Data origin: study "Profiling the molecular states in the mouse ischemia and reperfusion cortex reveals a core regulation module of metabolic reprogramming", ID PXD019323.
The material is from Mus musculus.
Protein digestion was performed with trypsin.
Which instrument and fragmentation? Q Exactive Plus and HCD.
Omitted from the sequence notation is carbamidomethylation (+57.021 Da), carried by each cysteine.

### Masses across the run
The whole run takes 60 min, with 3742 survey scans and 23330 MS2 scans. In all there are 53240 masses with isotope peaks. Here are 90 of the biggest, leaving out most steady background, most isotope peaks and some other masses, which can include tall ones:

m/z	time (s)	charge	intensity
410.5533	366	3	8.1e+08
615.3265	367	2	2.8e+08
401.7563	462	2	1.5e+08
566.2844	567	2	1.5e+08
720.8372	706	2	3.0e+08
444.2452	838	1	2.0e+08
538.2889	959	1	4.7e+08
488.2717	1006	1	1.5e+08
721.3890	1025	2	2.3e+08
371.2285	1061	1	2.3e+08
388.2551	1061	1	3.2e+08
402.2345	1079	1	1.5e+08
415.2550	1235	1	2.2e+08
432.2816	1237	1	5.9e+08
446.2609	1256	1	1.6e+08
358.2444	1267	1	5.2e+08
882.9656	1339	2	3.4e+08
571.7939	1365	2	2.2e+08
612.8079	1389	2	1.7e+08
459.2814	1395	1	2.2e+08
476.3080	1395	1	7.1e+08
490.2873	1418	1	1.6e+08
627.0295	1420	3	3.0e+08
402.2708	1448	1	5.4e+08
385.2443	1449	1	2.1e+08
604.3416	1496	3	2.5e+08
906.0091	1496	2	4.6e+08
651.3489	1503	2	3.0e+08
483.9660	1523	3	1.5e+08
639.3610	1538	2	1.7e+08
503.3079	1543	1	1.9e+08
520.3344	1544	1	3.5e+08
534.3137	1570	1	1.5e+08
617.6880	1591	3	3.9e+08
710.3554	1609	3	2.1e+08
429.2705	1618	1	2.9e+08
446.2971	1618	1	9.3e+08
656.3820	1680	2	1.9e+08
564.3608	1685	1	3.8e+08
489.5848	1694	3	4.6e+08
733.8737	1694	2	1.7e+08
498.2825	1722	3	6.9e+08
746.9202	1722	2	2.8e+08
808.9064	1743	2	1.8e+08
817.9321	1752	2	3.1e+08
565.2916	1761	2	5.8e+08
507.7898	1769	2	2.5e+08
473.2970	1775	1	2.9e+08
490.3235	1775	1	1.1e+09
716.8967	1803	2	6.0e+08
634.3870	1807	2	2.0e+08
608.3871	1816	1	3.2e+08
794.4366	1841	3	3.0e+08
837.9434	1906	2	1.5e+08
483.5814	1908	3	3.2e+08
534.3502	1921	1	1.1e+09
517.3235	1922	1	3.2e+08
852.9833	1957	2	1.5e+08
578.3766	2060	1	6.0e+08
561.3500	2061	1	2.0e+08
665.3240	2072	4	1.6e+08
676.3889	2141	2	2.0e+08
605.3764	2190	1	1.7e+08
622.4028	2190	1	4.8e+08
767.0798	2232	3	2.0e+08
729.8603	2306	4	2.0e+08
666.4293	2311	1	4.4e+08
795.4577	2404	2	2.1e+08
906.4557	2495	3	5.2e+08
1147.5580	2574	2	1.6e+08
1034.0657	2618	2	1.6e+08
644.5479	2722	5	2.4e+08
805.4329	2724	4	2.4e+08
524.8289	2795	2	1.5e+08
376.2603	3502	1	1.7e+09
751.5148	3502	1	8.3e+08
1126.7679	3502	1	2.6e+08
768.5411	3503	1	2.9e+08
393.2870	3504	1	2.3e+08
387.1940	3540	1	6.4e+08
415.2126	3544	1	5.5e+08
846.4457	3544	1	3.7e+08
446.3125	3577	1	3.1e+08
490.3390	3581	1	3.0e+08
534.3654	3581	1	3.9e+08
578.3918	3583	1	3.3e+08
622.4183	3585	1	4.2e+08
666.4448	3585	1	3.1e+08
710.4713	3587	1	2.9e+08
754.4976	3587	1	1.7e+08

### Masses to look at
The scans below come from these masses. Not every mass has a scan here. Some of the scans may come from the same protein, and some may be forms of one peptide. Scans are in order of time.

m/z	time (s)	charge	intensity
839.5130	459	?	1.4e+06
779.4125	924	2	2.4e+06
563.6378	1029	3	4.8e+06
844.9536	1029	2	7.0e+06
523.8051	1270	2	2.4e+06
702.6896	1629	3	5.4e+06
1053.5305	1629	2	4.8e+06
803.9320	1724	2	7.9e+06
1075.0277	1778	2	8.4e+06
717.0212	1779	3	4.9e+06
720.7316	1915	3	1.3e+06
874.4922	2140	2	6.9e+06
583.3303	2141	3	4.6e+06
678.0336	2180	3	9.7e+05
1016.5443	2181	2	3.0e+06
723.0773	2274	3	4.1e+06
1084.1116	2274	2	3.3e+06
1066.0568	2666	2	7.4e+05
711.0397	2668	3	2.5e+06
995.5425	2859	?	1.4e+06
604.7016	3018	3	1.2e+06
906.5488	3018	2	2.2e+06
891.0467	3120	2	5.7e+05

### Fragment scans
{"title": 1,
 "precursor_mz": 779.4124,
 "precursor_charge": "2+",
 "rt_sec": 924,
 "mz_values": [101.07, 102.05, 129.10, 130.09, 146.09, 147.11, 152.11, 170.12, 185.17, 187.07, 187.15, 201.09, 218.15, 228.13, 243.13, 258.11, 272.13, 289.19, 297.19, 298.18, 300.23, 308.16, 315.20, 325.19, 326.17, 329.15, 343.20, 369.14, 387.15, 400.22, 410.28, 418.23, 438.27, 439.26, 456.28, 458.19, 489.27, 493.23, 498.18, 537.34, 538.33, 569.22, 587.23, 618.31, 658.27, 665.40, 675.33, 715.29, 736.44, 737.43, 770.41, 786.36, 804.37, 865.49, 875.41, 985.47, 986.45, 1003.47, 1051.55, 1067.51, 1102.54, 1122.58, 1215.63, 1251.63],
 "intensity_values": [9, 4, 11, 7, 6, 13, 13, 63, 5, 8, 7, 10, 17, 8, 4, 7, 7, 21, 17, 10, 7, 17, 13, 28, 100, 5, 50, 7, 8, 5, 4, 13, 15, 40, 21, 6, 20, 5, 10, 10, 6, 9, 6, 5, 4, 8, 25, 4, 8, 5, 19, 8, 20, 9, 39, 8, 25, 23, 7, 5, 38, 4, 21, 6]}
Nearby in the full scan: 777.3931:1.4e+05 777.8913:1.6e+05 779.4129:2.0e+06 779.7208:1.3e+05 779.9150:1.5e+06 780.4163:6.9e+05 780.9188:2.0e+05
What each peak is: 147.11 -> y1+; 218.15 -> y2+; 289.19 -> y3+; 418.23 -> y4+; 489.27 -> y5+; 618.31 -> y6+; 675.33 -> y7+; 804.37 -> y8+; 875.41 -> y9+; 1003.47 -> y10+; 1102.54 -> y11+; 1215.63 -> y12+; 343.20 -> b2+; 456.28 -> b3+; 129.10 -> y1-H2O+; 130.09 -> y1-NH3+; 400.22 -> y4-H2O+; 985.47 -> y10-H2O+; 986.45 -> y10-NH3+; 493.23 -> y10-H2O++; 325.19 -> b2-H2O+; 326.17 -> b2-NH3+; 438.27 -> b3-H2O+; 439.26 -> b3-NH3+; 537.34 -> b4-H2O+; 665.40 -> b5-H2O+; 736.44 -> b6-H2O+; 865.49 -> b7-H2O+; 1051.55 -> b9-H2O+; 1122.58 -> b10-H2O+; 1251.63 -> b11-H2O+; 101.07 -> a1+; 315.20 -> a2+; 770.41 -> precursor-H2O++; 187.07 -> EG internal; 201.09 -> AE internal; 228.13 -> VQ internal; 258.11 -> AEG internal; 272.13 -> AEA internal; 329.15 -> QAE internal; 387.15 -> AEGE internal; 102.05 -> immonium E
Interpretation: QK(hib)IVQAEGEAEAAK - 0.90
Protein: Prohibitin-2 (Phb2, O35129)

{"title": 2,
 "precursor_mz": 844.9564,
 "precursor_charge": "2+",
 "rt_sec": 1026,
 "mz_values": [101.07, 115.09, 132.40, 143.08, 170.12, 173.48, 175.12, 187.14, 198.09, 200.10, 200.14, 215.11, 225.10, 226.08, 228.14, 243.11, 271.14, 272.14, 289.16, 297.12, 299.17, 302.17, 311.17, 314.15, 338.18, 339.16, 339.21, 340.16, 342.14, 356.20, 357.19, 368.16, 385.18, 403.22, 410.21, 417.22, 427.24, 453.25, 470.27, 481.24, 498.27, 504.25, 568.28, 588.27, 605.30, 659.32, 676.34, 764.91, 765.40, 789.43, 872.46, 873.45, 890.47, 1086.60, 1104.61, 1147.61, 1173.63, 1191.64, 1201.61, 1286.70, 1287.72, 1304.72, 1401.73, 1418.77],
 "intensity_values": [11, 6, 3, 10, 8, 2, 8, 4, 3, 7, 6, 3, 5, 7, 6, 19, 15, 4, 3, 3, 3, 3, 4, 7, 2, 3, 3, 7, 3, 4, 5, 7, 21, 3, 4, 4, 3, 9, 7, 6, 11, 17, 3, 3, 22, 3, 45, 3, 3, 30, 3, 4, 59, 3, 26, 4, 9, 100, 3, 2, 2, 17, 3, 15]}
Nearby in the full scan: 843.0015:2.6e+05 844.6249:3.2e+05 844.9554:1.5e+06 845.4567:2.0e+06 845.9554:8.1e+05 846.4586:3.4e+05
What each peak is: 175.12 -> y1+; 289.16 -> y2+; 417.22 -> y3+; 504.25 -> y4+; 605.30 -> y5+; 676.34 -> y6+; 789.43 -> y7+; 890.47 -> y8+; 1104.61 -> y9+; 1191.64 -> y10+; 1304.72 -> y11+; 1418.77 -> y12+; 143.08 -> b2+; 271.14 -> b3+; 385.18 -> b4+; 498.27 -> b5+; 272.14 -> y2-NH3+; 659.32 -> y6-NH3+; 872.46 -> y8-H2O+; 873.45 -> y8-NH3+; 1086.60 -> y9-H2O+; 1173.63 -> y10-H2O+; 764.91 -> y13-H2O++; 765.40 -> y13-NH3++; 368.16 -> b4-NH3+; 481.24 -> b5-NH3+; 568.28 -> b6-NH3+; 115.09 -> a2+; 357.19 -> a4+; 470.27 -> a5+; 200.10 -> AQ internal; 200.14 -> NI-CO internal; 215.11 -> QN-CO internal; 228.14 -> NI internal; 243.11 -> QN internal; 302.17 -> SK(hib) internal; 314.15 -> AQN internal; 356.20 -> QNI internal; 403.22 -> SK(hib)T internal; 101.07 -> immonium Q
Interpretation: AAQNISK(hib)TIATSQNR - 0.90
Protein: Prohibitin-2 (Phb2, O35129)

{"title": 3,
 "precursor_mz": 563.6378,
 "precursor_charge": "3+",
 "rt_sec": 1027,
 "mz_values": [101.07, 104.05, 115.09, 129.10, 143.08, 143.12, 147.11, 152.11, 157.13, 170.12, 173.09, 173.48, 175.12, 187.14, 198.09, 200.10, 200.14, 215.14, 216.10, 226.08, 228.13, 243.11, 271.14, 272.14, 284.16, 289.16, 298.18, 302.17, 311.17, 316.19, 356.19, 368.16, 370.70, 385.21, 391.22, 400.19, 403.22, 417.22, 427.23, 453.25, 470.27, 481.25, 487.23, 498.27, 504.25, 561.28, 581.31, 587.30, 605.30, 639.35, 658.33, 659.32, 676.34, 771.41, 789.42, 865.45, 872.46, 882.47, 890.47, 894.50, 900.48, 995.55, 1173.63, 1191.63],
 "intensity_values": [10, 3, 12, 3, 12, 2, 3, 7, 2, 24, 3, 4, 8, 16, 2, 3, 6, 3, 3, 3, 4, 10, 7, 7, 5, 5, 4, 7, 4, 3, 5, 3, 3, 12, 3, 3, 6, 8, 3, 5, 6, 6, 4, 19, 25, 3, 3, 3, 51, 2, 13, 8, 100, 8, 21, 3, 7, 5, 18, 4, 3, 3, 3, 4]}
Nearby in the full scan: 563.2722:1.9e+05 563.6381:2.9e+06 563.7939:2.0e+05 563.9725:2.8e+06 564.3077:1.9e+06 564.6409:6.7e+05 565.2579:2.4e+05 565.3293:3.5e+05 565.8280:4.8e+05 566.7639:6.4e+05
Same neutral mass as scan 2, at another charge and at about the same time. The peaks in common include that scan's y2+, y3+, y4+, y5+, y6+, y7+, y8+ and y10+.
What each peak is: 175.12 -> y1+; 289.16 -> y2+; 417.22 -> y3+; 504.25 -> y4+; 605.30 -> y5+; 676.34 -> y6+; 789.42 -> y7+; 890.47 -> y8+; 1191.63 -> y10+; 143.08 -> b2+; 271.14 -> b3+; 498.27 -> b5+; 900.48 -> b8+; 272.14 -> y2-NH3+; 400.19 -> y3-NH3+; 487.23 -> y4-NH3+; 658.33 -> y6-H2O+; 771.41 -> y7-H2O+; 872.46 -> y8-H2O+; 1173.63 -> y10-H2O+; 368.16 -> b4-NH3+; 481.25 -> b5-NH3+; 391.22 -> b7-H2O++; 882.47 -> b8-H2O+; 995.55 -> b9-H2O+; 115.09 -> a2+; 173.09 -> AT internal; 187.14 -> TI-CO internal; 198.09 -> SQ-H2O internal; 200.10 -> AQ internal; 200.14 -> NI-CO internal; 215.14 -> TI internal; 216.10 -> SQ internal; 228.13 -> NI internal; 243.11 -> QN internal; 284.16 -> SK(hib)-H2O internal; 298.18 -> K(hib)T-H2O internal; 302.17 -> SK(hib) internal; 316.19 -> K(hib)T internal; 356.19 -> QNI internal; 385.21 -> SK(hib)T-H2O internal; 403.22 -> SK(hib)T internal; 427.23 -> AQNI internal; 101.07 -> immonium Q
Interpretation: AAQNISK(hib)TIATSQNR - 0.90
Protein: Prohibitin-2 (Phb2, O35129)

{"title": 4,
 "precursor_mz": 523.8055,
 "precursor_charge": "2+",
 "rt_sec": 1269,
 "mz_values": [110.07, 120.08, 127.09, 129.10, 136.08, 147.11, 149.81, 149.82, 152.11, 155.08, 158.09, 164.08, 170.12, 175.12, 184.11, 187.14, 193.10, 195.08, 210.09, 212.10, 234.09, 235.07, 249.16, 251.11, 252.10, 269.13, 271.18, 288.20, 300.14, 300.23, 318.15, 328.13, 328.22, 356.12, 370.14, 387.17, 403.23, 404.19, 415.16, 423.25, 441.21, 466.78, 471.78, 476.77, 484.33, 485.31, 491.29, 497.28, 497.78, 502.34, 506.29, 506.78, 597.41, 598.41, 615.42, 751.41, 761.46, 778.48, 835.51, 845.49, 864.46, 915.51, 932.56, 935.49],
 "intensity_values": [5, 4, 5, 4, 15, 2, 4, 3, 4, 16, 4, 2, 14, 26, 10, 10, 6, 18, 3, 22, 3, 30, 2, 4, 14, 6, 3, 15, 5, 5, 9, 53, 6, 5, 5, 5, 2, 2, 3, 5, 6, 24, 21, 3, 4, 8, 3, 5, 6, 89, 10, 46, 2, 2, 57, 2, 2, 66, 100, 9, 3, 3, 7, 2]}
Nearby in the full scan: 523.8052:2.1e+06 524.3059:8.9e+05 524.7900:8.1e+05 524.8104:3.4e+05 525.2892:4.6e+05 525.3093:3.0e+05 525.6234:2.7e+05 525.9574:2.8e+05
What each peak is: 175.12 -> y1+; 288.20 -> y2+; 502.34 -> y3+; 615.42 -> y4+; 778.48 -> y5+; 835.51 -> y6+; 932.56 -> y7+; 466.78 -> y7++; 212.10 -> b2+; 269.13 -> b3+; 158.09 -> y1-NH3+; 271.18 -> y2-NH3+; 484.33 -> y3-H2O+; 485.31 -> y3-NH3+; 597.41 -> y4-H2O+; 761.46 -> y5-NH3+; 195.08 -> b2-NH3+; 251.11 -> b3-H2O+; 252.10 -> b3-NH3+; 415.16 -> b4-NH3+; 184.11 -> a2+; 127.09 -> PG-CO internal; 155.08 -> PG internal; 300.23 -> IK(hib)-CO internal; 318.15 -> PGY internal; 328.22 -> IK(hib) internal; 491.29 -> YIK(hib) internal; 136.08 -> immonium Y
Interpretation: NPGYIK(hib)LR - 0.90
Protein: Prohibitin-2 (Phb2, O35129)

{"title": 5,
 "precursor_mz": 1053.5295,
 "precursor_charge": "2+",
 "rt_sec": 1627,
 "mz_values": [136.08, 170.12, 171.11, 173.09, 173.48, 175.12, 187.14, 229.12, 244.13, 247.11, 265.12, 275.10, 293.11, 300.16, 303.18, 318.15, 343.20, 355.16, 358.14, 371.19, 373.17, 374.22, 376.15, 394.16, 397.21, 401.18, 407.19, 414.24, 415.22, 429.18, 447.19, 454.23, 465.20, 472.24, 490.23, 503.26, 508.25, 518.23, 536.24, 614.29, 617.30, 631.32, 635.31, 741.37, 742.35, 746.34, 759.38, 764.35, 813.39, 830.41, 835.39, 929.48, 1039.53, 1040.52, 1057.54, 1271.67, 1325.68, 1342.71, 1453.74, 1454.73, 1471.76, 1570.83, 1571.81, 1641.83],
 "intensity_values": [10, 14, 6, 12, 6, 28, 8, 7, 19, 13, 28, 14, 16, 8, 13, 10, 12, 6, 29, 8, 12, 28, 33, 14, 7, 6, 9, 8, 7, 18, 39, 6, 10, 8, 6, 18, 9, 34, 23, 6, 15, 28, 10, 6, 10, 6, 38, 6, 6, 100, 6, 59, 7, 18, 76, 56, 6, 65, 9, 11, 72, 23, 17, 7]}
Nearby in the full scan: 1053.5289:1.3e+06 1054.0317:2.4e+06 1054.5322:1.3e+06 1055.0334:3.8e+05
What each peak is: 175.12 -> y1+; 303.18 -> y2+; 374.22 -> y3+; 503.26 -> y4+; 631.32 -> y5+; 759.38 -> y6+; 830.41 -> y7+; 929.48 -> y8+; 1057.54 -> y9+; 1271.67 -> y10+; 1342.71 -> y11+; 1471.76 -> y12+; 1570.83 -> y13+; 293.11 -> b2+; 394.16 -> b3+; 465.20 -> b4+; 536.24 -> b5+; 635.31 -> b6+; 764.35 -> b7+; 835.39 -> b8+; 614.29 -> y5-NH3+; 741.37 -> y6-H2O+; 742.35 -> y6-NH3+; 813.39 -> y7-NH3+; 1039.53 -> y9-H2O+; 1040.52 -> y9-NH3+; 1325.68 -> y11-NH3+; 1453.74 -> y12-H2O+; 1454.73 -> y12-NH3+; 275.10 -> b2-H2O+; 376.15 -> b3-H2O+; 447.19 -> b4-H2O+; 518.23 -> b5-H2O+; 617.30 -> b6-H2O+; 746.34 -> b7-H2O+; 265.12 -> a2+; 171.11 -> AV internal; 173.09 -> TA internal; 229.12 -> VE internal; 244.13 -> TAA internal; 300.16 -> AVE internal; 343.20 -> K(hib)Q internal; 371.19 -> AAVE internal; 397.21 -> EAK(hib)-H2O internal; 407.19 -> YTAA internal; 414.24 -> AK(hib)Q internal; 415.22 -> EAK(hib) internal; 136.08 -> immonium Y
Interpretation: EYTAAVEAK(hib)QVAQQEAQR - 0.90
Protein: Prohibitin-2 (Phb2, O35129)

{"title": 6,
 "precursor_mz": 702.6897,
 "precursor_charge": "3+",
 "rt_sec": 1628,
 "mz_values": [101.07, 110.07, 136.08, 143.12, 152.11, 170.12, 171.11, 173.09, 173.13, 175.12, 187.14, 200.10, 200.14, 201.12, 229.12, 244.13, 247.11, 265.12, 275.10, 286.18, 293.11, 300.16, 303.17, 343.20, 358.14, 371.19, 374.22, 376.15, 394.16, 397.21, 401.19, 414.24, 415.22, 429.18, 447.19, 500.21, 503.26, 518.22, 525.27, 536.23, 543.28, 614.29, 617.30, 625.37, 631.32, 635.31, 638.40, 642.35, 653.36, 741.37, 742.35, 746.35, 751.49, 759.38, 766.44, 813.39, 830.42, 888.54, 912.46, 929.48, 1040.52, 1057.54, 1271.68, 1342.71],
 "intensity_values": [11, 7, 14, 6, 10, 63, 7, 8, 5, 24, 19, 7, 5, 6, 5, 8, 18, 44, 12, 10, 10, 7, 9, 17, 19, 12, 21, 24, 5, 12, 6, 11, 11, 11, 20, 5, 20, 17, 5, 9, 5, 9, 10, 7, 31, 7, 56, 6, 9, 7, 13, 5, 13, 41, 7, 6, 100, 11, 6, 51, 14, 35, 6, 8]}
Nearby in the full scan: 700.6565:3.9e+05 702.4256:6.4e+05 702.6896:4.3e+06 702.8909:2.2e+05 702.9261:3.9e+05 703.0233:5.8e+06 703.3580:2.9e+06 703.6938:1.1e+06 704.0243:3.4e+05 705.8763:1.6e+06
The same neutral mass as scan 5, in a different charge state and at about the same time. Recurring here: that scan's y4+, y5+, y6+, y7+, y8+, y9+, y10+ and y11+.
What each peak is: 175.12 -> y1+; 374.22 -> y3+; 503.26 -> y4+; 631.32 -> y5+; 759.38 -> y6+; 830.42 -> y7+; 929.48 -> y8+; 1057.54 -> y9+; 1271.68 -> y10+; 1342.71 -> y11+; 293.11 -> b2+; 394.16 -> b3+; 536.23 -> b5+; 635.31 -> b6+; 614.29 -> y5-NH3+; 741.37 -> y6-H2O+; 742.35 -> y6-NH3+; 371.19 -> y6-H2O++; 813.39 -> y7-NH3+; 912.46 -> y8-NH3+; 1040.52 -> y9-NH3+; 275.10 -> b2-H2O+; 376.15 -> b3-H2O+; 447.19 -> b4-H2O+; 518.22 -> b5-H2O+; 617.30 -> b6-H2O+; 746.35 -> b7-H2O+; 265.12 -> a2+; 143.12 -> AV-CO internal; 171.11 -> AV internal; 173.09 -> TA internal; 200.10 -> AQ internal; 201.12 -> VE-CO internal; 229.12 -> VE internal; 244.13 -> TAA internal; 286.18 -> AK(hib) internal; 300.16 -> AVE internal; 343.20 -> K(hib)Q internal; 397.21 -> EAK(hib)-H2O internal; 414.24 -> AK(hib)Q internal; 415.22 -> EAK(hib) internal; 543.28 -> EAK(hib)Q internal; 101.07 -> immonium Q; 136.08 -> immonium Y
Interpretation: EYTAAVEAK(hib)QVAQQEAQR - 0.90
Protein: Prohibitin-2 (Phb2, O35129)

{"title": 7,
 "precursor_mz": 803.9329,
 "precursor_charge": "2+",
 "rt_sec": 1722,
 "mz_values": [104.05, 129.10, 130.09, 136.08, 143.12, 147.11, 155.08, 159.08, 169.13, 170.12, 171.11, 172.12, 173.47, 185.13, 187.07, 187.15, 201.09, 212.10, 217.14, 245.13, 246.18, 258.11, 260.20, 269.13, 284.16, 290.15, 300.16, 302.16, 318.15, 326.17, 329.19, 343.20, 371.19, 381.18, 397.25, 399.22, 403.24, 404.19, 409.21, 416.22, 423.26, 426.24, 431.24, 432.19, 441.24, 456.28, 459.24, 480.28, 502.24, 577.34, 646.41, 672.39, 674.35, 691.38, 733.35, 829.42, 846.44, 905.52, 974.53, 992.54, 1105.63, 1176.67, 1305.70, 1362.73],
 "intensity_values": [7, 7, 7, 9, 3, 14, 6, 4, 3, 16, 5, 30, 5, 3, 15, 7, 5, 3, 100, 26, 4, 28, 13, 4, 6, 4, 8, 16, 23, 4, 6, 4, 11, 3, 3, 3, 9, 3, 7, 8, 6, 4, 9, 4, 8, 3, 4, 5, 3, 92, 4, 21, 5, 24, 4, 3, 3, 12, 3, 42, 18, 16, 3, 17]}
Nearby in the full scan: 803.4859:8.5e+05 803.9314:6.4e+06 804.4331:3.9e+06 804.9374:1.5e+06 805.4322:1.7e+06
What each peak is: 147.11 -> y1+; 260.20 -> y2+; 423.26 -> y3+; 480.28 -> y4+; 577.34 -> y5+; 691.38 -> y6+; 905.52 -> y7+; 992.54 -> y8+; 1105.63 -> y9+; 1176.67 -> y10+; 1362.73 -> y12+; 245.13 -> b2+; 302.16 -> b3+; 502.24 -> b5+; 129.10 -> y1-H2O+; 130.09 -> y1-NH3+; 674.35 -> y6-NH3+; 974.53 -> y8-H2O+; 217.14 -> a2+; 143.12 -> LG-CO internal; 155.08 -> PG internal; 159.08 -> GE-CO internal; 171.11 -> LG internal; 185.13 -> AL internal; 187.07 -> GE internal; 201.09 -> EA internal; 212.10 -> NP internal; 258.11 -> GEA internal; 269.13 -> NPG internal; 300.16 -> LGE internal; 318.15 -> PGY internal; 329.19 -> K(hib)N internal; 371.19 -> LGEA internal; 416.22 -> SK(hib)N internal; 426.24 -> K(hib)NP internal; 432.19 -> NPGY internal; 104.05 -> immonium M; 136.08 -> immonium Y
Interpretation: MLGEALSK(hib)NPGYIK - 0.90
Protein: Prohibitin-2 (Phb2, O35129)

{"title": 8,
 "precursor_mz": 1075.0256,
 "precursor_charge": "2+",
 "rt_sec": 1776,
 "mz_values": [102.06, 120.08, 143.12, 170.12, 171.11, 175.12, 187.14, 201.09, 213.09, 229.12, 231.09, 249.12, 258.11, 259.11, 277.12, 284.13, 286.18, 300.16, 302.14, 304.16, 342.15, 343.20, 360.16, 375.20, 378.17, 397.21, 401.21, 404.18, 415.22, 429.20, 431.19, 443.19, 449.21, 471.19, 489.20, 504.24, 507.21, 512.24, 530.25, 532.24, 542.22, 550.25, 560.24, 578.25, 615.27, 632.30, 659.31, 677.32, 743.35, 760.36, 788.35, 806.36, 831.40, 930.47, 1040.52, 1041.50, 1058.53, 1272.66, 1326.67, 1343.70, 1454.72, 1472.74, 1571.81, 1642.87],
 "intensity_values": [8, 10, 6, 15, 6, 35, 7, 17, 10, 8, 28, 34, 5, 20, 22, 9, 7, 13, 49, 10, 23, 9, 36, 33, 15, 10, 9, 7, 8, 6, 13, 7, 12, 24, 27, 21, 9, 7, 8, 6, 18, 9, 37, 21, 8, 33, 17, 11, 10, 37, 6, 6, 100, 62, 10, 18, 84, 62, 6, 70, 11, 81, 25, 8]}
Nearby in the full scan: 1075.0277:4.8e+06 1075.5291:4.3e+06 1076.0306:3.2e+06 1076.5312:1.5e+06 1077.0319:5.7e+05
What each peak is: 175.12 -> y1+; 304.16 -> y2+; 375.20 -> y3+; 504.24 -> y4+; 632.30 -> y5+; 760.36 -> y6+; 831.40 -> y7+; 930.47 -> y8+; 1058.53 -> y9+; 1272.66 -> y10+; 1343.70 -> y11+; 1472.74 -> y12+; 1571.81 -> y13+; 277.12 -> b2+; 378.17 -> b3+; 507.21 -> b4+; 578.25 -> b5+; 677.32 -> b6+; 806.36 -> b7+; 615.27 -> y5-NH3+; 1040.52 -> y9-H2O+; 1041.50 -> y9-NH3+; 1326.67 -> y11-NH3+; 1454.72 -> y12-H2O+; 259.11 -> b2-H2O+; 360.16 -> b3-H2O+; 489.20 -> b4-H2O+; 560.24 -> b5-H2O+; 659.31 -> b6-H2O+; 788.35 -> b7-H2O+; 102.06 -> a1+; 249.12 -> a2+; 550.25 -> a5+; 143.12 -> AV-CO internal; 171.11 -> AV internal; 201.09 -> EA internal; 229.12 -> VE internal; 258.11 -> QE internal; 284.13 -> TEA-H2O internal; 286.18 -> AK(hib) internal; 300.16 -> EAV internal; 302.14 -> TEA internal; 343.20 -> K(hib)Q internal; 397.21 -> EAK(hib)-H2O internal; 401.21 -> TEAV internal; 415.22 -> EAK(hib) internal; 429.20 -> EAVE internal; 449.21 -> FTEA internal; 120.08 -> immonium F
Interpretation: EFTEAVEAK(hib)QVAQQEAER - 0.90
Protein: Prohibitin 1 (Phb1, P67778)

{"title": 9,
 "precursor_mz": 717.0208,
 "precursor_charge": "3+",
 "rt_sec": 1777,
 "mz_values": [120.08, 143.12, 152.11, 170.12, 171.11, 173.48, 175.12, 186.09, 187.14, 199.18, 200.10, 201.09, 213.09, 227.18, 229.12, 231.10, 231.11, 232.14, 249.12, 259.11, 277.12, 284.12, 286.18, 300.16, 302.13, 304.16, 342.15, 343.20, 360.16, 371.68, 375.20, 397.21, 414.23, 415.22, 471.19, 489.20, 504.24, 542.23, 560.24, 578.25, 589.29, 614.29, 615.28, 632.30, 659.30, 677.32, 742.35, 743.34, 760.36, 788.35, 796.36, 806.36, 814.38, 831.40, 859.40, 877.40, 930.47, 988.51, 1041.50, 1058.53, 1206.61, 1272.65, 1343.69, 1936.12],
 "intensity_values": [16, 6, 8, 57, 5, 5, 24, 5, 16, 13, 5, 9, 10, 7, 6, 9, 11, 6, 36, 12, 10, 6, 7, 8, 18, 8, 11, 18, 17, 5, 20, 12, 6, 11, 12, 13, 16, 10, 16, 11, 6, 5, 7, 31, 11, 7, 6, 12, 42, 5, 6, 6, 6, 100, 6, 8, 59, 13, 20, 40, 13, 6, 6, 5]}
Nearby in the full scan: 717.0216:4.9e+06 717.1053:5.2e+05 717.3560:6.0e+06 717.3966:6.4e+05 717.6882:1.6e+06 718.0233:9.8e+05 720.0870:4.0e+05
The same neutral mass as scan 8, at another charge and at about the same time. The peaks in common include scan 8's y4+, y5+, y6+, y7+, y8+, y9+, y10+ and y11+.
What each peak is: 175.12 -> y1+; 304.16 -> y2+; 375.20 -> y3+; 504.24 -> y4+; 632.30 -> y5+; 760.36 -> y6+; 831.40 -> y7+; 930.47 -> y8+; 1058.53 -> y9+; 1272.65 -> y10+; 1343.69 -> y11+; 277.12 -> b2+; 578.25 -> b5+; 677.32 -> b6+; 806.36 -> b7+; 877.40 -> b8+; 614.29 -> y5-H2O+; 615.28 -> y5-NH3+; 742.35 -> y6-H2O+; 743.34 -> y6-NH3+; 371.68 -> y6-H2O++; 814.38 -> y7-NH3+; 1041.50 -> y9-NH3+; 259.11 -> b2-H2O+; 360.16 -> b3-H2O+; 489.20 -> b4-H2O+; 560.24 -> b5-H2O+; 659.30 -> b6-H2O+; 788.35 -> b7-H2O+; 249.12 -> a2+; 143.12 -> AV-CO internal; 171.11 -> AV internal; 200.10 -> AQ internal; 201.09 -> EA internal; 213.09 -> TE-H2O internal; 229.12 -> VE internal; 231.10 -> TE internal; 284.12 -> TEA-H2O internal; 286.18 -> AK(hib) internal; 300.16 -> EAV internal; 302.13 -> TEA internal; 343.20 -> K(hib)Q internal; 397.21 -> EAK(hib)-H2O internal; 414.23 -> AK(hib)Q internal; 415.22 -> EAK(hib) internal; 120.08 -> immonium F
Interpretation: EFTEAVEAK(hib)QVAQQEAER - 0.90
Protein: Prohibitin 1 (Phb1, P67778)

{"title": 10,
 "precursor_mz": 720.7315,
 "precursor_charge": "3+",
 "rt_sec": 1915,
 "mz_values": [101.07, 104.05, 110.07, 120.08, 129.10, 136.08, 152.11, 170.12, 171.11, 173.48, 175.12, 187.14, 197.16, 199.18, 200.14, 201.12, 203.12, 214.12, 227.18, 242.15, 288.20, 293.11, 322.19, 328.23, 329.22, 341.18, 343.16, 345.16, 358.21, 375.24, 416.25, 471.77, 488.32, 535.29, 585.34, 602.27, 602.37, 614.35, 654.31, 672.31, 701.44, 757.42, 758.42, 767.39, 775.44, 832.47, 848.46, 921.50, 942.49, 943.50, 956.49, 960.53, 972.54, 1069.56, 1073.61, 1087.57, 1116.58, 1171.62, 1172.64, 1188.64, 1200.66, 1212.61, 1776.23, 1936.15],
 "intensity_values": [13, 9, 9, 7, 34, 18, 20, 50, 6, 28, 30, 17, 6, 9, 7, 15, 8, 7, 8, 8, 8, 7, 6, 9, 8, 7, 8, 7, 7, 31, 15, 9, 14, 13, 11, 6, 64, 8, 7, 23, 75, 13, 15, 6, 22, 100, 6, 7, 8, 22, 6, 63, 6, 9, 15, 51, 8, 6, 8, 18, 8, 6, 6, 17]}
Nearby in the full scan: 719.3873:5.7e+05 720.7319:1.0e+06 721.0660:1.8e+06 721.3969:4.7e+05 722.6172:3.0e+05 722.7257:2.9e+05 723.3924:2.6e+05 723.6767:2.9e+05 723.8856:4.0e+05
What each peak is: 175.12 -> y1+; 288.20 -> y2+; 375.24 -> y3+; 488.32 -> y4+; 602.37 -> y5+; 701.44 -> y6+; 832.47 -> y7+; 960.53 -> y8+; 1073.61 -> y9+; 1188.64 -> y10+; 329.22 -> b3+; 416.25 -> b4+; 614.35 -> b6+; 758.42 -> b8+; 972.54 -> b9+; 1087.57 -> b10+; 1200.66 -> b11+; 358.21 -> y3-NH3+; 585.34 -> y5-NH3+; 943.50 -> y8-NH3+; 471.77 -> y8-H2O++; 1171.62 -> y10-NH3+; 1069.56 -> b10-H2O+; 535.29 -> b10-H2O++; 201.12 -> IS internal; 214.12 -> VN internal; 242.15 -> LQ internal; 343.16 -> SPTG internal; 345.16 -> MVN internal; 101.07 -> immonium Q; 104.05 -> immonium M; 1172.64 -> y10-NH3+ M+1
Interpretation: KISSPTGSK(hib)DLQMVNISLR - 0.90
Protein: Prohibitin-2 (Phb2, O35129)

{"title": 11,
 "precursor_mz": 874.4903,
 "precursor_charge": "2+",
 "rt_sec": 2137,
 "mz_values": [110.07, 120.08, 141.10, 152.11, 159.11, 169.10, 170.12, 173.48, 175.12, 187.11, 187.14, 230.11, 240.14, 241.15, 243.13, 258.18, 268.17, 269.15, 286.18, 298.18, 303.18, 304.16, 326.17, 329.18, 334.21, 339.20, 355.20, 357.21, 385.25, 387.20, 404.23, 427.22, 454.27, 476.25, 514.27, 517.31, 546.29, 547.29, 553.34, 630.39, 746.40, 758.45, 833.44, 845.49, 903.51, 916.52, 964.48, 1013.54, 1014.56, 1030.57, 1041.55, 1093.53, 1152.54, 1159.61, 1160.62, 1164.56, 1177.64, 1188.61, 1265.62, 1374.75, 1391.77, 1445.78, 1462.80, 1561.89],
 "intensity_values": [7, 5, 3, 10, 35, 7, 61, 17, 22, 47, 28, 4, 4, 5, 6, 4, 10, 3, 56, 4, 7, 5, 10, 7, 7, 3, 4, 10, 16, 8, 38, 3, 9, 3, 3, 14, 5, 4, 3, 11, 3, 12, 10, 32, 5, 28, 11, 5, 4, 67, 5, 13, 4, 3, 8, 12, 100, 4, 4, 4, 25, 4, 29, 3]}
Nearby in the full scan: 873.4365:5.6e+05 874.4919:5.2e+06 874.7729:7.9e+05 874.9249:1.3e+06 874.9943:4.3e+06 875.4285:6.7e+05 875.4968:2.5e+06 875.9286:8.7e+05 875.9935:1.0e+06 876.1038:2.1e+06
What each peak is: 175.12 -> y1+; 303.18 -> y2+; 404.23 -> y3+; 517.31 -> y4+; 630.39 -> y5+; 758.45 -> y6+; 845.49 -> y7+; 916.52 -> y8+; 1030.57 -> y9+; 1177.64 -> y10+; 1391.77 -> y11+; 1462.80 -> y12+; 1561.89 -> y13+; 187.11 -> b2+; 286.18 -> b3+; 357.21 -> b4+; 903.51 -> b8+; 387.20 -> y3-NH3+; 1013.54 -> y9-NH3+; 1160.62 -> y10-NH3+; 1374.75 -> y11-NH3+; 169.10 -> b2-H2O+; 268.17 -> b3-H2O+; 339.20 -> b4-H2O+; 553.34 -> b5-H2O+; 159.11 -> a2+; 258.18 -> a3+; 230.11 -> TQ internal; 329.18 -> SQL internal; 385.25 -> VAK(hib) internal; 547.29 -> AK(hib)FN internal; 120.08 -> immonium F
Interpretation: SVVAK(hib)FNASQLITQR - 0.90
Protein: Prohibitin-2 (Phb2, O35129)

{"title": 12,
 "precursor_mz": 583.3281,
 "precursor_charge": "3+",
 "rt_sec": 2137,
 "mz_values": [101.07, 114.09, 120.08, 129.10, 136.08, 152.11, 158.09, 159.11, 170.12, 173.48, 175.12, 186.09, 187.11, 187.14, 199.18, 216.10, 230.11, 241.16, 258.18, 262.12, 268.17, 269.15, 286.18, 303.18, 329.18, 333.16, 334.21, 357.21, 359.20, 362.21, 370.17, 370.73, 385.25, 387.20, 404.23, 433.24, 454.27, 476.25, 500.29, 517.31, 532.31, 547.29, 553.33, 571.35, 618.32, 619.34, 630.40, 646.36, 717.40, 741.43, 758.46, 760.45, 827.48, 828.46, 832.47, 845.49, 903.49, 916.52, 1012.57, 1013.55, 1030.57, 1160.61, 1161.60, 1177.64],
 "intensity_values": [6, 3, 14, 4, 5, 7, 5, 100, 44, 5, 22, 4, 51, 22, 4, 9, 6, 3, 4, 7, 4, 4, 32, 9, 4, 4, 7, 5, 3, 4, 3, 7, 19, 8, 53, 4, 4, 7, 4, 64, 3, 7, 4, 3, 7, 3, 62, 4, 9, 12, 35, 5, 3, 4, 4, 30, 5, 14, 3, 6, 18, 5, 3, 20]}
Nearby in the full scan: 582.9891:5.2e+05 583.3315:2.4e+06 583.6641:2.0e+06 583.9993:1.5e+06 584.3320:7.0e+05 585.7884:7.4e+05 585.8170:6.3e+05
Same neutral mass as scan 11, at another charge and at about the same time. The peaks in common include that scan's y3+, y4+, y5+, y6+, y7+, y8+, y9+ and y10+.
What each peak is: 175.12 -> y1+; 303.18 -> y2+; 404.23 -> y3+; 517.31 -> y4+; 630.40 -> y5+; 758.46 -> y6+; 845.49 -> y7+; 916.52 -> y8+; 1030.57 -> y9+; 1177.64 -> y10+; 187.11 -> b2+; 286.18 -> b3+; 357.21 -> b4+; 571.35 -> b5+; 832.47 -> b7+; 903.49 -> b8+; 158.09 -> y1-NH3+; 387.20 -> y3-NH3+; 500.29 -> y4-NH3+; 741.43 -> y6-NH3+; 370.73 -> y6-H2O++; 827.48 -> y7-H2O+; 828.46 -> y7-NH3+; 1012.57 -> y9-H2O+; 1013.55 -> y9-NH3+; 1160.61 -> y10-NH3+; 268.17 -> b3-H2O+; 553.33 -> b5-H2O+; 159.11 -> a2+; 258.18 -> a3+; 186.09 -> NA internal; 216.10 -> SQ internal; 230.11 -> TQ internal; 262.12 -> FN internal; 329.18 -> SQL internal; 333.16 -> FNA internal; 334.21 -> K(hib)F-CO internal; 362.21 -> K(hib)F internal; 385.25 -> VAK(hib) internal; 433.24 -> AK(hib)F internal; 476.25 -> K(hib)FN internal; 532.31 -> VAK(hib)F internal; 547.29 -> AK(hib)FN internal; 101.07 -> immonium Q; 120.08 -> immonium F
Interpretation: SVVAK(hib)FNASQLITQR - 0.90
Protein: Prohibitin-2 (Phb2, O35129)

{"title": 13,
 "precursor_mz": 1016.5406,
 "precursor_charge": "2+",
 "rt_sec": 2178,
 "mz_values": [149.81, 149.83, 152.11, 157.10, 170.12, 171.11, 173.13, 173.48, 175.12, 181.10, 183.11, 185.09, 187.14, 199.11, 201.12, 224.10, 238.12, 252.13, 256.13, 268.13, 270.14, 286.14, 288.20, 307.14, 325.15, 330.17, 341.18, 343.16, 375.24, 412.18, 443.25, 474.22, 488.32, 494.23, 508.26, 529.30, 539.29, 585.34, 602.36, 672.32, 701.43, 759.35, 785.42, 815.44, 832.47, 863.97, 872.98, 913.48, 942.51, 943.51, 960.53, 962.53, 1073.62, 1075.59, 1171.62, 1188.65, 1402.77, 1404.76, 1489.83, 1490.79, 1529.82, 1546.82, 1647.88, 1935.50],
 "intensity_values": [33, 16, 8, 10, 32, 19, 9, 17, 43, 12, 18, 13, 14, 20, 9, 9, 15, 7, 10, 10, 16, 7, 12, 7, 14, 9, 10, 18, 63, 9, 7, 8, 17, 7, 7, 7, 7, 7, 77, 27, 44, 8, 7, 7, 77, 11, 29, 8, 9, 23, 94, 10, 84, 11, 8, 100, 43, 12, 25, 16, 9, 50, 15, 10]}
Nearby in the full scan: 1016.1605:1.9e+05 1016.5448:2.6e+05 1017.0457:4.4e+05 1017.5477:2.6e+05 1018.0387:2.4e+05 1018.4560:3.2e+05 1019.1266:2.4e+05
Compared with scan 10, the neutral mass is about 128.11 Da lighter. Recurring here: scan 10's y3+, y4+, y5+, y6+, y7+, y8+, y9+ and y10+.
What each peak is: 175.12 -> y1+; 288.20 -> y2+; 375.24 -> y3+; 488.32 -> y4+; 602.36 -> y5+; 701.43 -> y6+; 832.47 -> y7+; 960.53 -> y8+; 1073.62 -> y9+; 1188.65 -> y10+; 1402.77 -> y11+; 1546.82 -> y13+; 1647.88 -> y14+; 872.98 -> y15++; 201.12 -> b2+; 585.34 -> y5-NH3+; 815.44 -> y7-NH3+; 943.51 -> y8-NH3+; 1171.62 -> y10-NH3+; 863.97 -> y15-H2O++; 183.11 -> b2-H2O+; 270.14 -> b3-H2O+; 173.13 -> a2+; 157.10 -> SP-CO internal; 171.11 -> PT-CO internal; 181.10 -> PT-H2O internal; 185.09 -> SP internal; 199.11 -> PT internal; 238.12 -> PTG-H2O internal; 256.13 -> PTG internal; 268.13 -> SPT-H2O internal; 286.14 -> SPT internal; 330.17 -> K(hib)D internal; 343.16 -> SPTG internal; 443.25 -> K(hib)DL internal; 474.22 -> GSK(hib)D internal; 672.32 -> PTGSK(hib)D internal
Interpretation: ISSPTGSK(hib)DLQMVNISLR - 0.90
Protein: Prohibitin-2 (Phb2, O35129)

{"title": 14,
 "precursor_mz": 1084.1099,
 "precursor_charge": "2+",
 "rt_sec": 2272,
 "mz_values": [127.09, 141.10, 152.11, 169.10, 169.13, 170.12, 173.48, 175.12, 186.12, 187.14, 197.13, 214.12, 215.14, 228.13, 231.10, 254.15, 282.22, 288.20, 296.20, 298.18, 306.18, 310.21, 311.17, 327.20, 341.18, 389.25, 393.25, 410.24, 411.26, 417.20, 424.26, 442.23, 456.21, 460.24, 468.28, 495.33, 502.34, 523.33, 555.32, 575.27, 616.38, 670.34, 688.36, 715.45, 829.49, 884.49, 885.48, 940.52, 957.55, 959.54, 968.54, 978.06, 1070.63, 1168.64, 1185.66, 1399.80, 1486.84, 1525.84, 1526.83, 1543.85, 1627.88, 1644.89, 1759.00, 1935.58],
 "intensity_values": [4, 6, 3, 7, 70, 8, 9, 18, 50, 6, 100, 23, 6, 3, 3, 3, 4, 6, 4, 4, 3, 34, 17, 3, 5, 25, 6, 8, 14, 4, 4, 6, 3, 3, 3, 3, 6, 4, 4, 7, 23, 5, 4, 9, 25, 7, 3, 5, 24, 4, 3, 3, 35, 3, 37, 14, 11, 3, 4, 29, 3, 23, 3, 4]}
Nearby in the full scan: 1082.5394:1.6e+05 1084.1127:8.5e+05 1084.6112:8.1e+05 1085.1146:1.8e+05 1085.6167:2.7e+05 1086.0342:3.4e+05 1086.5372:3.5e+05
What each peak is: 175.12 -> y1+; 288.20 -> y2+; 389.25 -> y3+; 502.34 -> y4+; 616.38 -> y5+; 715.45 -> y6+; 829.49 -> y7+; 957.55 -> y8+; 1070.63 -> y9+; 1185.66 -> y10+; 1399.80 -> y11+; 1486.84 -> y12+; 1543.85 -> y13+; 1644.89 -> y14+; 214.12 -> b2+; 311.17 -> b3+; 410.24 -> b4+; 523.33 -> b5+; 940.52 -> b17++; 1168.64 -> y10-NH3+; 1525.84 -> y13-H2O+; 1526.83 -> y13-NH3+; 1627.88 -> y14-NH3+; 186.12 -> a2+; 495.33 -> a5+; 169.13 -> VP-CO internal; 187.14 -> IT-CO internal; 197.13 -> VP internal; 215.14 -> IT internal; 228.13 -> NI internal; 296.20 -> VPV internal; 310.21 -> PVI internal; 327.20 -> VNI internal; 411.26 -> PVIT internal; 417.20 -> SK(hib)D internal; 460.24 -> TGSK(hib) internal; 468.28 -> PVITG internal; 555.32 -> PVITGS internal
Interpretation: NVPVITGSK(hib)DLQNVNITLR - 0.90
Protein: Prohibitin 1 (Phb1, P67778)

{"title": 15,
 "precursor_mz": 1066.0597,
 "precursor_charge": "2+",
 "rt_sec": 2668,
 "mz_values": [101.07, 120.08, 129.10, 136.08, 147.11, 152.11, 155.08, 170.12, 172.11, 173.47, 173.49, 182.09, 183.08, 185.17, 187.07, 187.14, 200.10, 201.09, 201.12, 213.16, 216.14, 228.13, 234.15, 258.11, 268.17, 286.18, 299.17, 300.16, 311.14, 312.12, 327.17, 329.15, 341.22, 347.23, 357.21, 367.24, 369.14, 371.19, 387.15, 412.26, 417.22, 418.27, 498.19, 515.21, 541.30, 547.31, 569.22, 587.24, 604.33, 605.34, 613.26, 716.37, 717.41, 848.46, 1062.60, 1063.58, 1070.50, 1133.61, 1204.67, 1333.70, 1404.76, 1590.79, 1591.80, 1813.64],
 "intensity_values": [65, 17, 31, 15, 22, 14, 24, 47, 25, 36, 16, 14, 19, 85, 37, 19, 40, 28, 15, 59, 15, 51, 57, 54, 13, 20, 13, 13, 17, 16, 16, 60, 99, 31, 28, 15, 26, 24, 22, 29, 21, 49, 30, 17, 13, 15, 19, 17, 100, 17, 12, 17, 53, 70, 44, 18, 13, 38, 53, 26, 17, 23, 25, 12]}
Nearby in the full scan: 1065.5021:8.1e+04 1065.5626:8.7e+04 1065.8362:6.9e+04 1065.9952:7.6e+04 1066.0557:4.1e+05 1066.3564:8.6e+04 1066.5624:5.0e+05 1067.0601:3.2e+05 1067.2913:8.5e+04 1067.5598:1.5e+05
What each peak is: 147.11 -> y1+; 234.15 -> y2+; 347.23 -> y3+; 418.27 -> y4+; 547.31 -> y5+; 604.33 -> y6+; 717.41 -> y7+; 848.46 -> y8+; 1062.60 -> y9+; 1133.61 -> y10+; 1204.67 -> y11+; 1333.70 -> y12+; 1404.76 -> y13+; 1590.79 -> y15+; 213.16 -> b2+; 341.22 -> b3+; 412.26 -> b4+; 541.30 -> b5+; 129.10 -> y1-H2O+; 216.14 -> y2-H2O+; 185.17 -> a2+; 172.11 -> QA-CO internal; 183.08 -> AE-H2O internal; 187.07 -> EG internal; 200.10 -> QA internal; 201.09 -> AE internal; 201.12 -> LS internal; 228.13 -> VQ internal; 258.11 -> AEG internal; 286.18 -> AK(hib) internal; 299.17 -> VQA internal; 300.16 -> LGE internal; 311.14 -> QAE-H2O internal; 329.15 -> QAE internal; 357.21 -> AAK(hib) internal; 371.19 -> LGEA internal; 387.15 -> AEGE internal; 417.22 -> AK(hib)M internal; 101.07 -> immonium Q; 1591.80 -> y15+ M+1
Interpretation: IVQAEGEAEAAK(hib)MLGEALSK - 0.90
Protein: Prohibitin-2 (Phb2, O35129)

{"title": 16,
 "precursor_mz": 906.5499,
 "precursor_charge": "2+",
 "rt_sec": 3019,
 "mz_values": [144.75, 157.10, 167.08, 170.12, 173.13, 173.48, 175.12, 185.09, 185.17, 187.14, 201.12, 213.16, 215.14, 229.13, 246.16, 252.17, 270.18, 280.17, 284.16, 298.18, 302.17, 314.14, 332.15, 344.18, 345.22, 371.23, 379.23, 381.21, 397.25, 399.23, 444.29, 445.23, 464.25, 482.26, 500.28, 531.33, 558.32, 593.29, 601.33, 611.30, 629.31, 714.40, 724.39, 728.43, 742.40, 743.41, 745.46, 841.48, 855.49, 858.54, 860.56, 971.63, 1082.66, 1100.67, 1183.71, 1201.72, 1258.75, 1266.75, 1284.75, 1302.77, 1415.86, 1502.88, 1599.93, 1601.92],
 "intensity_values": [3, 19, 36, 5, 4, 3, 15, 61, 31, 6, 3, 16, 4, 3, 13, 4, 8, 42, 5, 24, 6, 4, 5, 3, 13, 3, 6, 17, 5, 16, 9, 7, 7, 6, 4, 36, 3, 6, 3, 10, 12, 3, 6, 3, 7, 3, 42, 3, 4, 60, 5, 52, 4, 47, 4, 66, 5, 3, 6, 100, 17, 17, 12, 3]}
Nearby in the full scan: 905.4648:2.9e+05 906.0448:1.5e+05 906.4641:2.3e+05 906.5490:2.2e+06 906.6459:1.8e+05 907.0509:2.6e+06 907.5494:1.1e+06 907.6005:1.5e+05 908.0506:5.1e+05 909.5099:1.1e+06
What each peak is: 175.12 -> y1+; 246.16 -> y2+; 345.22 -> y3+; 444.29 -> y4+; 531.33 -> y5+; 745.46 -> y6+; 858.54 -> y7+; 971.63 -> y8+; 1100.67 -> y9+; 1201.72 -> y10+; 1302.77 -> y11+; 1415.86 -> y12+; 1502.88 -> y13+; 1599.93 -> y14+; 213.16 -> b2+; 397.25 -> b4+; 229.13 -> y2-NH3+; 728.43 -> y6-NH3+; 1082.66 -> y9-H2O+; 1183.71 -> y10-H2O+; 1284.75 -> y11-H2O+; 379.23 -> b4-H2O+; 185.17 -> a2+; 157.10 -> PS-CO internal; 167.08 -> PS-H2O internal; 173.13 -> SI-CO internal; 185.09 -> PS internal; 187.14 -> IT-CO internal; 201.12 -> SI internal; 215.14 -> IT internal; 270.18 -> VVA internal; 280.17 -> LPS-H2O internal; 284.16 -> K(hib)S-H2O internal; 298.18 -> LPS internal; 302.17 -> K(hib)S internal; 314.14 -> TTE-H2O internal; 332.15 -> TTE internal; 344.18 -> TEI internal; 399.23 -> PSIT internal; 445.23 -> ITTE internal; 629.31 -> PSITTE internal
Interpretation: VLPSITTEILK(hib)SVVAR - 0.90
Protein: Prohibitin 1 (Phb1, P67778)

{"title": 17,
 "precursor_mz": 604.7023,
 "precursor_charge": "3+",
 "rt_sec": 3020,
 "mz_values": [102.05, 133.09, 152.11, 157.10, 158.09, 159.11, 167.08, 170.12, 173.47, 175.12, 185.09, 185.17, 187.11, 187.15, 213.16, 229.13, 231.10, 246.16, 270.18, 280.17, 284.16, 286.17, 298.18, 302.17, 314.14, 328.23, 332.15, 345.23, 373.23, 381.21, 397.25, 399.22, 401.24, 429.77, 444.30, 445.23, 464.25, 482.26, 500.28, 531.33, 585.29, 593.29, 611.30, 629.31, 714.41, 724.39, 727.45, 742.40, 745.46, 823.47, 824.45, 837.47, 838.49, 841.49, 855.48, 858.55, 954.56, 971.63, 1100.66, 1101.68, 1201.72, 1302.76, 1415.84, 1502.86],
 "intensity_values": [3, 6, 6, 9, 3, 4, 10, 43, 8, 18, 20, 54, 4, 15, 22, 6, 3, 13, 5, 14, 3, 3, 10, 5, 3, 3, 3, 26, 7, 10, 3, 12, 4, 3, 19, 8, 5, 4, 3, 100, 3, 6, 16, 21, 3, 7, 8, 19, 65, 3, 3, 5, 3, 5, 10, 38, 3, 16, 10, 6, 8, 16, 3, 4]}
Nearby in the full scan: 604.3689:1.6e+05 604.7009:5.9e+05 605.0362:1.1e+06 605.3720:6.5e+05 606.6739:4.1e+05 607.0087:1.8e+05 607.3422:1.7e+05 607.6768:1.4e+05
The same neutral mass as scan 16, at another charge and at about the same time. Recurring here: that scan's y6+, y7+, y8+, y9+, y10+, y11+, y12+ and y13+.
What each peak is: 175.12 -> y1+; 246.16 -> y2+; 345.23 -> y3+; 444.30 -> y4+; 531.33 -> y5+; 745.46 -> y6+; 373.23 -> y6++; 858.55 -> y7+; 429.77 -> y7++; 971.63 -> y8+; 1100.66 -> y9+; 1201.72 -> y10+; 1302.76 -> y11+; 1415.84 -> y12+; 1502.86 -> y13+; 213.16 -> b2+; 397.25 -> b4+; 954.56 -> b9+; 158.09 -> y1-NH3+; 229.13 -> y2-NH3+; 727.45 -> y6-H2O+; 823.47 -> b8-H2O+; 185.17 -> a2+; 157.10 -> PS-CO internal; 159.11 -> SV-CO internal; 167.08 -> PS-H2O internal; 185.09 -> PS internal; 187.11 -> SV internal; 231.10 -> TE internal; 270.18 -> VVA internal; 280.17 -> LPS-H2O internal; 284.16 -> K(hib)S-H2O internal; 286.17 -> SVV internal; 298.18 -> LPS internal; 302.17 -> K(hib)S internal; 314.14 -> TTE-H2O internal; 332.15 -> TTE internal; 399.22 -> PSIT internal; 401.24 -> K(hib)SV internal; 445.23 -> ITTE internal; 629.31 -> PSITTE internal; 102.05 -> immonium E
Interpretation: VLPSITTEILK(hib)SVVAR - 0.90
Protein: Prohibitin 1 (Phb1, P67778)

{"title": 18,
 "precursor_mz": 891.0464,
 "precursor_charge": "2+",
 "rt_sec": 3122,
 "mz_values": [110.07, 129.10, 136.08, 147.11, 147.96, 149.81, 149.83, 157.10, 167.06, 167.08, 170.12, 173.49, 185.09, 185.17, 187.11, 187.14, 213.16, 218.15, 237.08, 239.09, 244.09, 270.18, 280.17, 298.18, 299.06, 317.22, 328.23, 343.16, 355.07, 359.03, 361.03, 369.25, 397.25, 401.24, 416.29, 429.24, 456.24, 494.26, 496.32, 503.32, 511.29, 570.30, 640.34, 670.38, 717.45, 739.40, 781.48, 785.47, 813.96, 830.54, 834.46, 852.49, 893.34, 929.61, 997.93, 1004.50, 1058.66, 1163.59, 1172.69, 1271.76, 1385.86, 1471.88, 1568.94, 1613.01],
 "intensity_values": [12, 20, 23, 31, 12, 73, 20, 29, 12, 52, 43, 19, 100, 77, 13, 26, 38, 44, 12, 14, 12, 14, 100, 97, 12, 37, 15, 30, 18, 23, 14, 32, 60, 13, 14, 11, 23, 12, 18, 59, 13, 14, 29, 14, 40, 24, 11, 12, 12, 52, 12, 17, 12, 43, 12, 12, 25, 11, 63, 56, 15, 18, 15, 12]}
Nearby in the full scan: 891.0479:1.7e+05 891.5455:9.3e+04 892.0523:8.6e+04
What each peak is: 147.11 -> y1+; 218.15 -> y2+; 317.22 -> y3+; 416.29 -> y4+; 503.32 -> y5+; 717.45 -> y6+; 830.54 -> y7+; 929.61 -> y8+; 1058.66 -> y9+; 1172.69 -> y10+; 1271.76 -> y11+; 1471.88 -> y13+; 1568.94 -> y14+; 213.16 -> b2+; 397.25 -> b4+; 852.49 -> b8+; 129.10 -> y1-H2O+; 834.46 -> b8-H2O+; 185.17 -> a2+; 369.25 -> a4+; 270.18 -> VVA internal; 280.17 -> LPS-H2O internal; 298.18 -> LPS internal; 343.16 -> VNE internal; 456.24 -> IVNE internal; 511.29 -> PSIVN internal; 640.34 -> PSIVNE internal
Interpretation: VLPSIVNEVLK(hib)SVVAK - 0.90
Protein: Prohibitin-2 (Phb2, O35129)

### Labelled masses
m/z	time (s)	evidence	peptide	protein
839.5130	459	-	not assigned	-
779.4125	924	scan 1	QK(hib)IVQAEGEAEAAK	Phb2
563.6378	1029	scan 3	AAQNISK(hib)TIATSQNR	Phb2
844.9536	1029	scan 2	AAQNISK(hib)TIATSQNR	Phb2
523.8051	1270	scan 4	NPGYIK(hib)LR	Phb2
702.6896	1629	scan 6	EYTAAVEAK(hib)QVAQQEAQR	Phb2
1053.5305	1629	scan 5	EYTAAVEAK(hib)QVAQQEAQR	Phb2
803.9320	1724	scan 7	MLGEALSK(hib)NPGYIK	Phb2
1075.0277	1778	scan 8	EFTEAVEAK(hib)QVAQQEAER	Phb1
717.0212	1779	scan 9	EFTEAVEAK(hib)QVAQQEAER	Phb1
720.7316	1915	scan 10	KISSPTGSK(hib)DLQMVNISLR	Phb2
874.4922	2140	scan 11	SVVAK(hib)FNASQLITQR	Phb2
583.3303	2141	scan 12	SVVAK(hib)FNASQLITQR	Phb2
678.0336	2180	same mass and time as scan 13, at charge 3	ISSPTGSK(hib)DLQMVNISLR	Phb2
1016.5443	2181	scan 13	ISSPTGSK(hib)DLQMVNISLR	Phb2
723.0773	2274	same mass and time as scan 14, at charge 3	NVPVITGSK(hib)DLQNVNITLR	Phb1
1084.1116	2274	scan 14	NVPVITGSK(hib)DLQNVNITLR	Phb1
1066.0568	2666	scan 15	IVQAEGEAEAAK(hib)MLGEALSK	Phb2
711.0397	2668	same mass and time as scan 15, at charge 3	IVQAEGEAEAAK(hib)MLGEALSK	Phb2
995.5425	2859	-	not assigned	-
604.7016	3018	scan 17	VLPSITTEILK(hib)SVVAR	Phb1
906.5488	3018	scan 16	VLPSITTEILK(hib)SVVAR	Phb1
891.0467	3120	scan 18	VLPSIVNEVLK(hib)SVVAK	Phb2

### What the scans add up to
- Scans 1, 2, 3, 4, 5, 6, 7, 10, 11, 12, 13, 15 and 18: 10 peptides of Prohibitin-2 (Phb2, O35129). These scans cover residues 89-107, 132-157, 192-209, 223-252 and 256-270 of its 299 residues.
- Scans 8, 9, 14, 16 and 17: 3 peptides of Prohibitin 1 (Phb1, P67778). These scans cover residues 75-93, 118-133 and 178-195 of its 272 residues.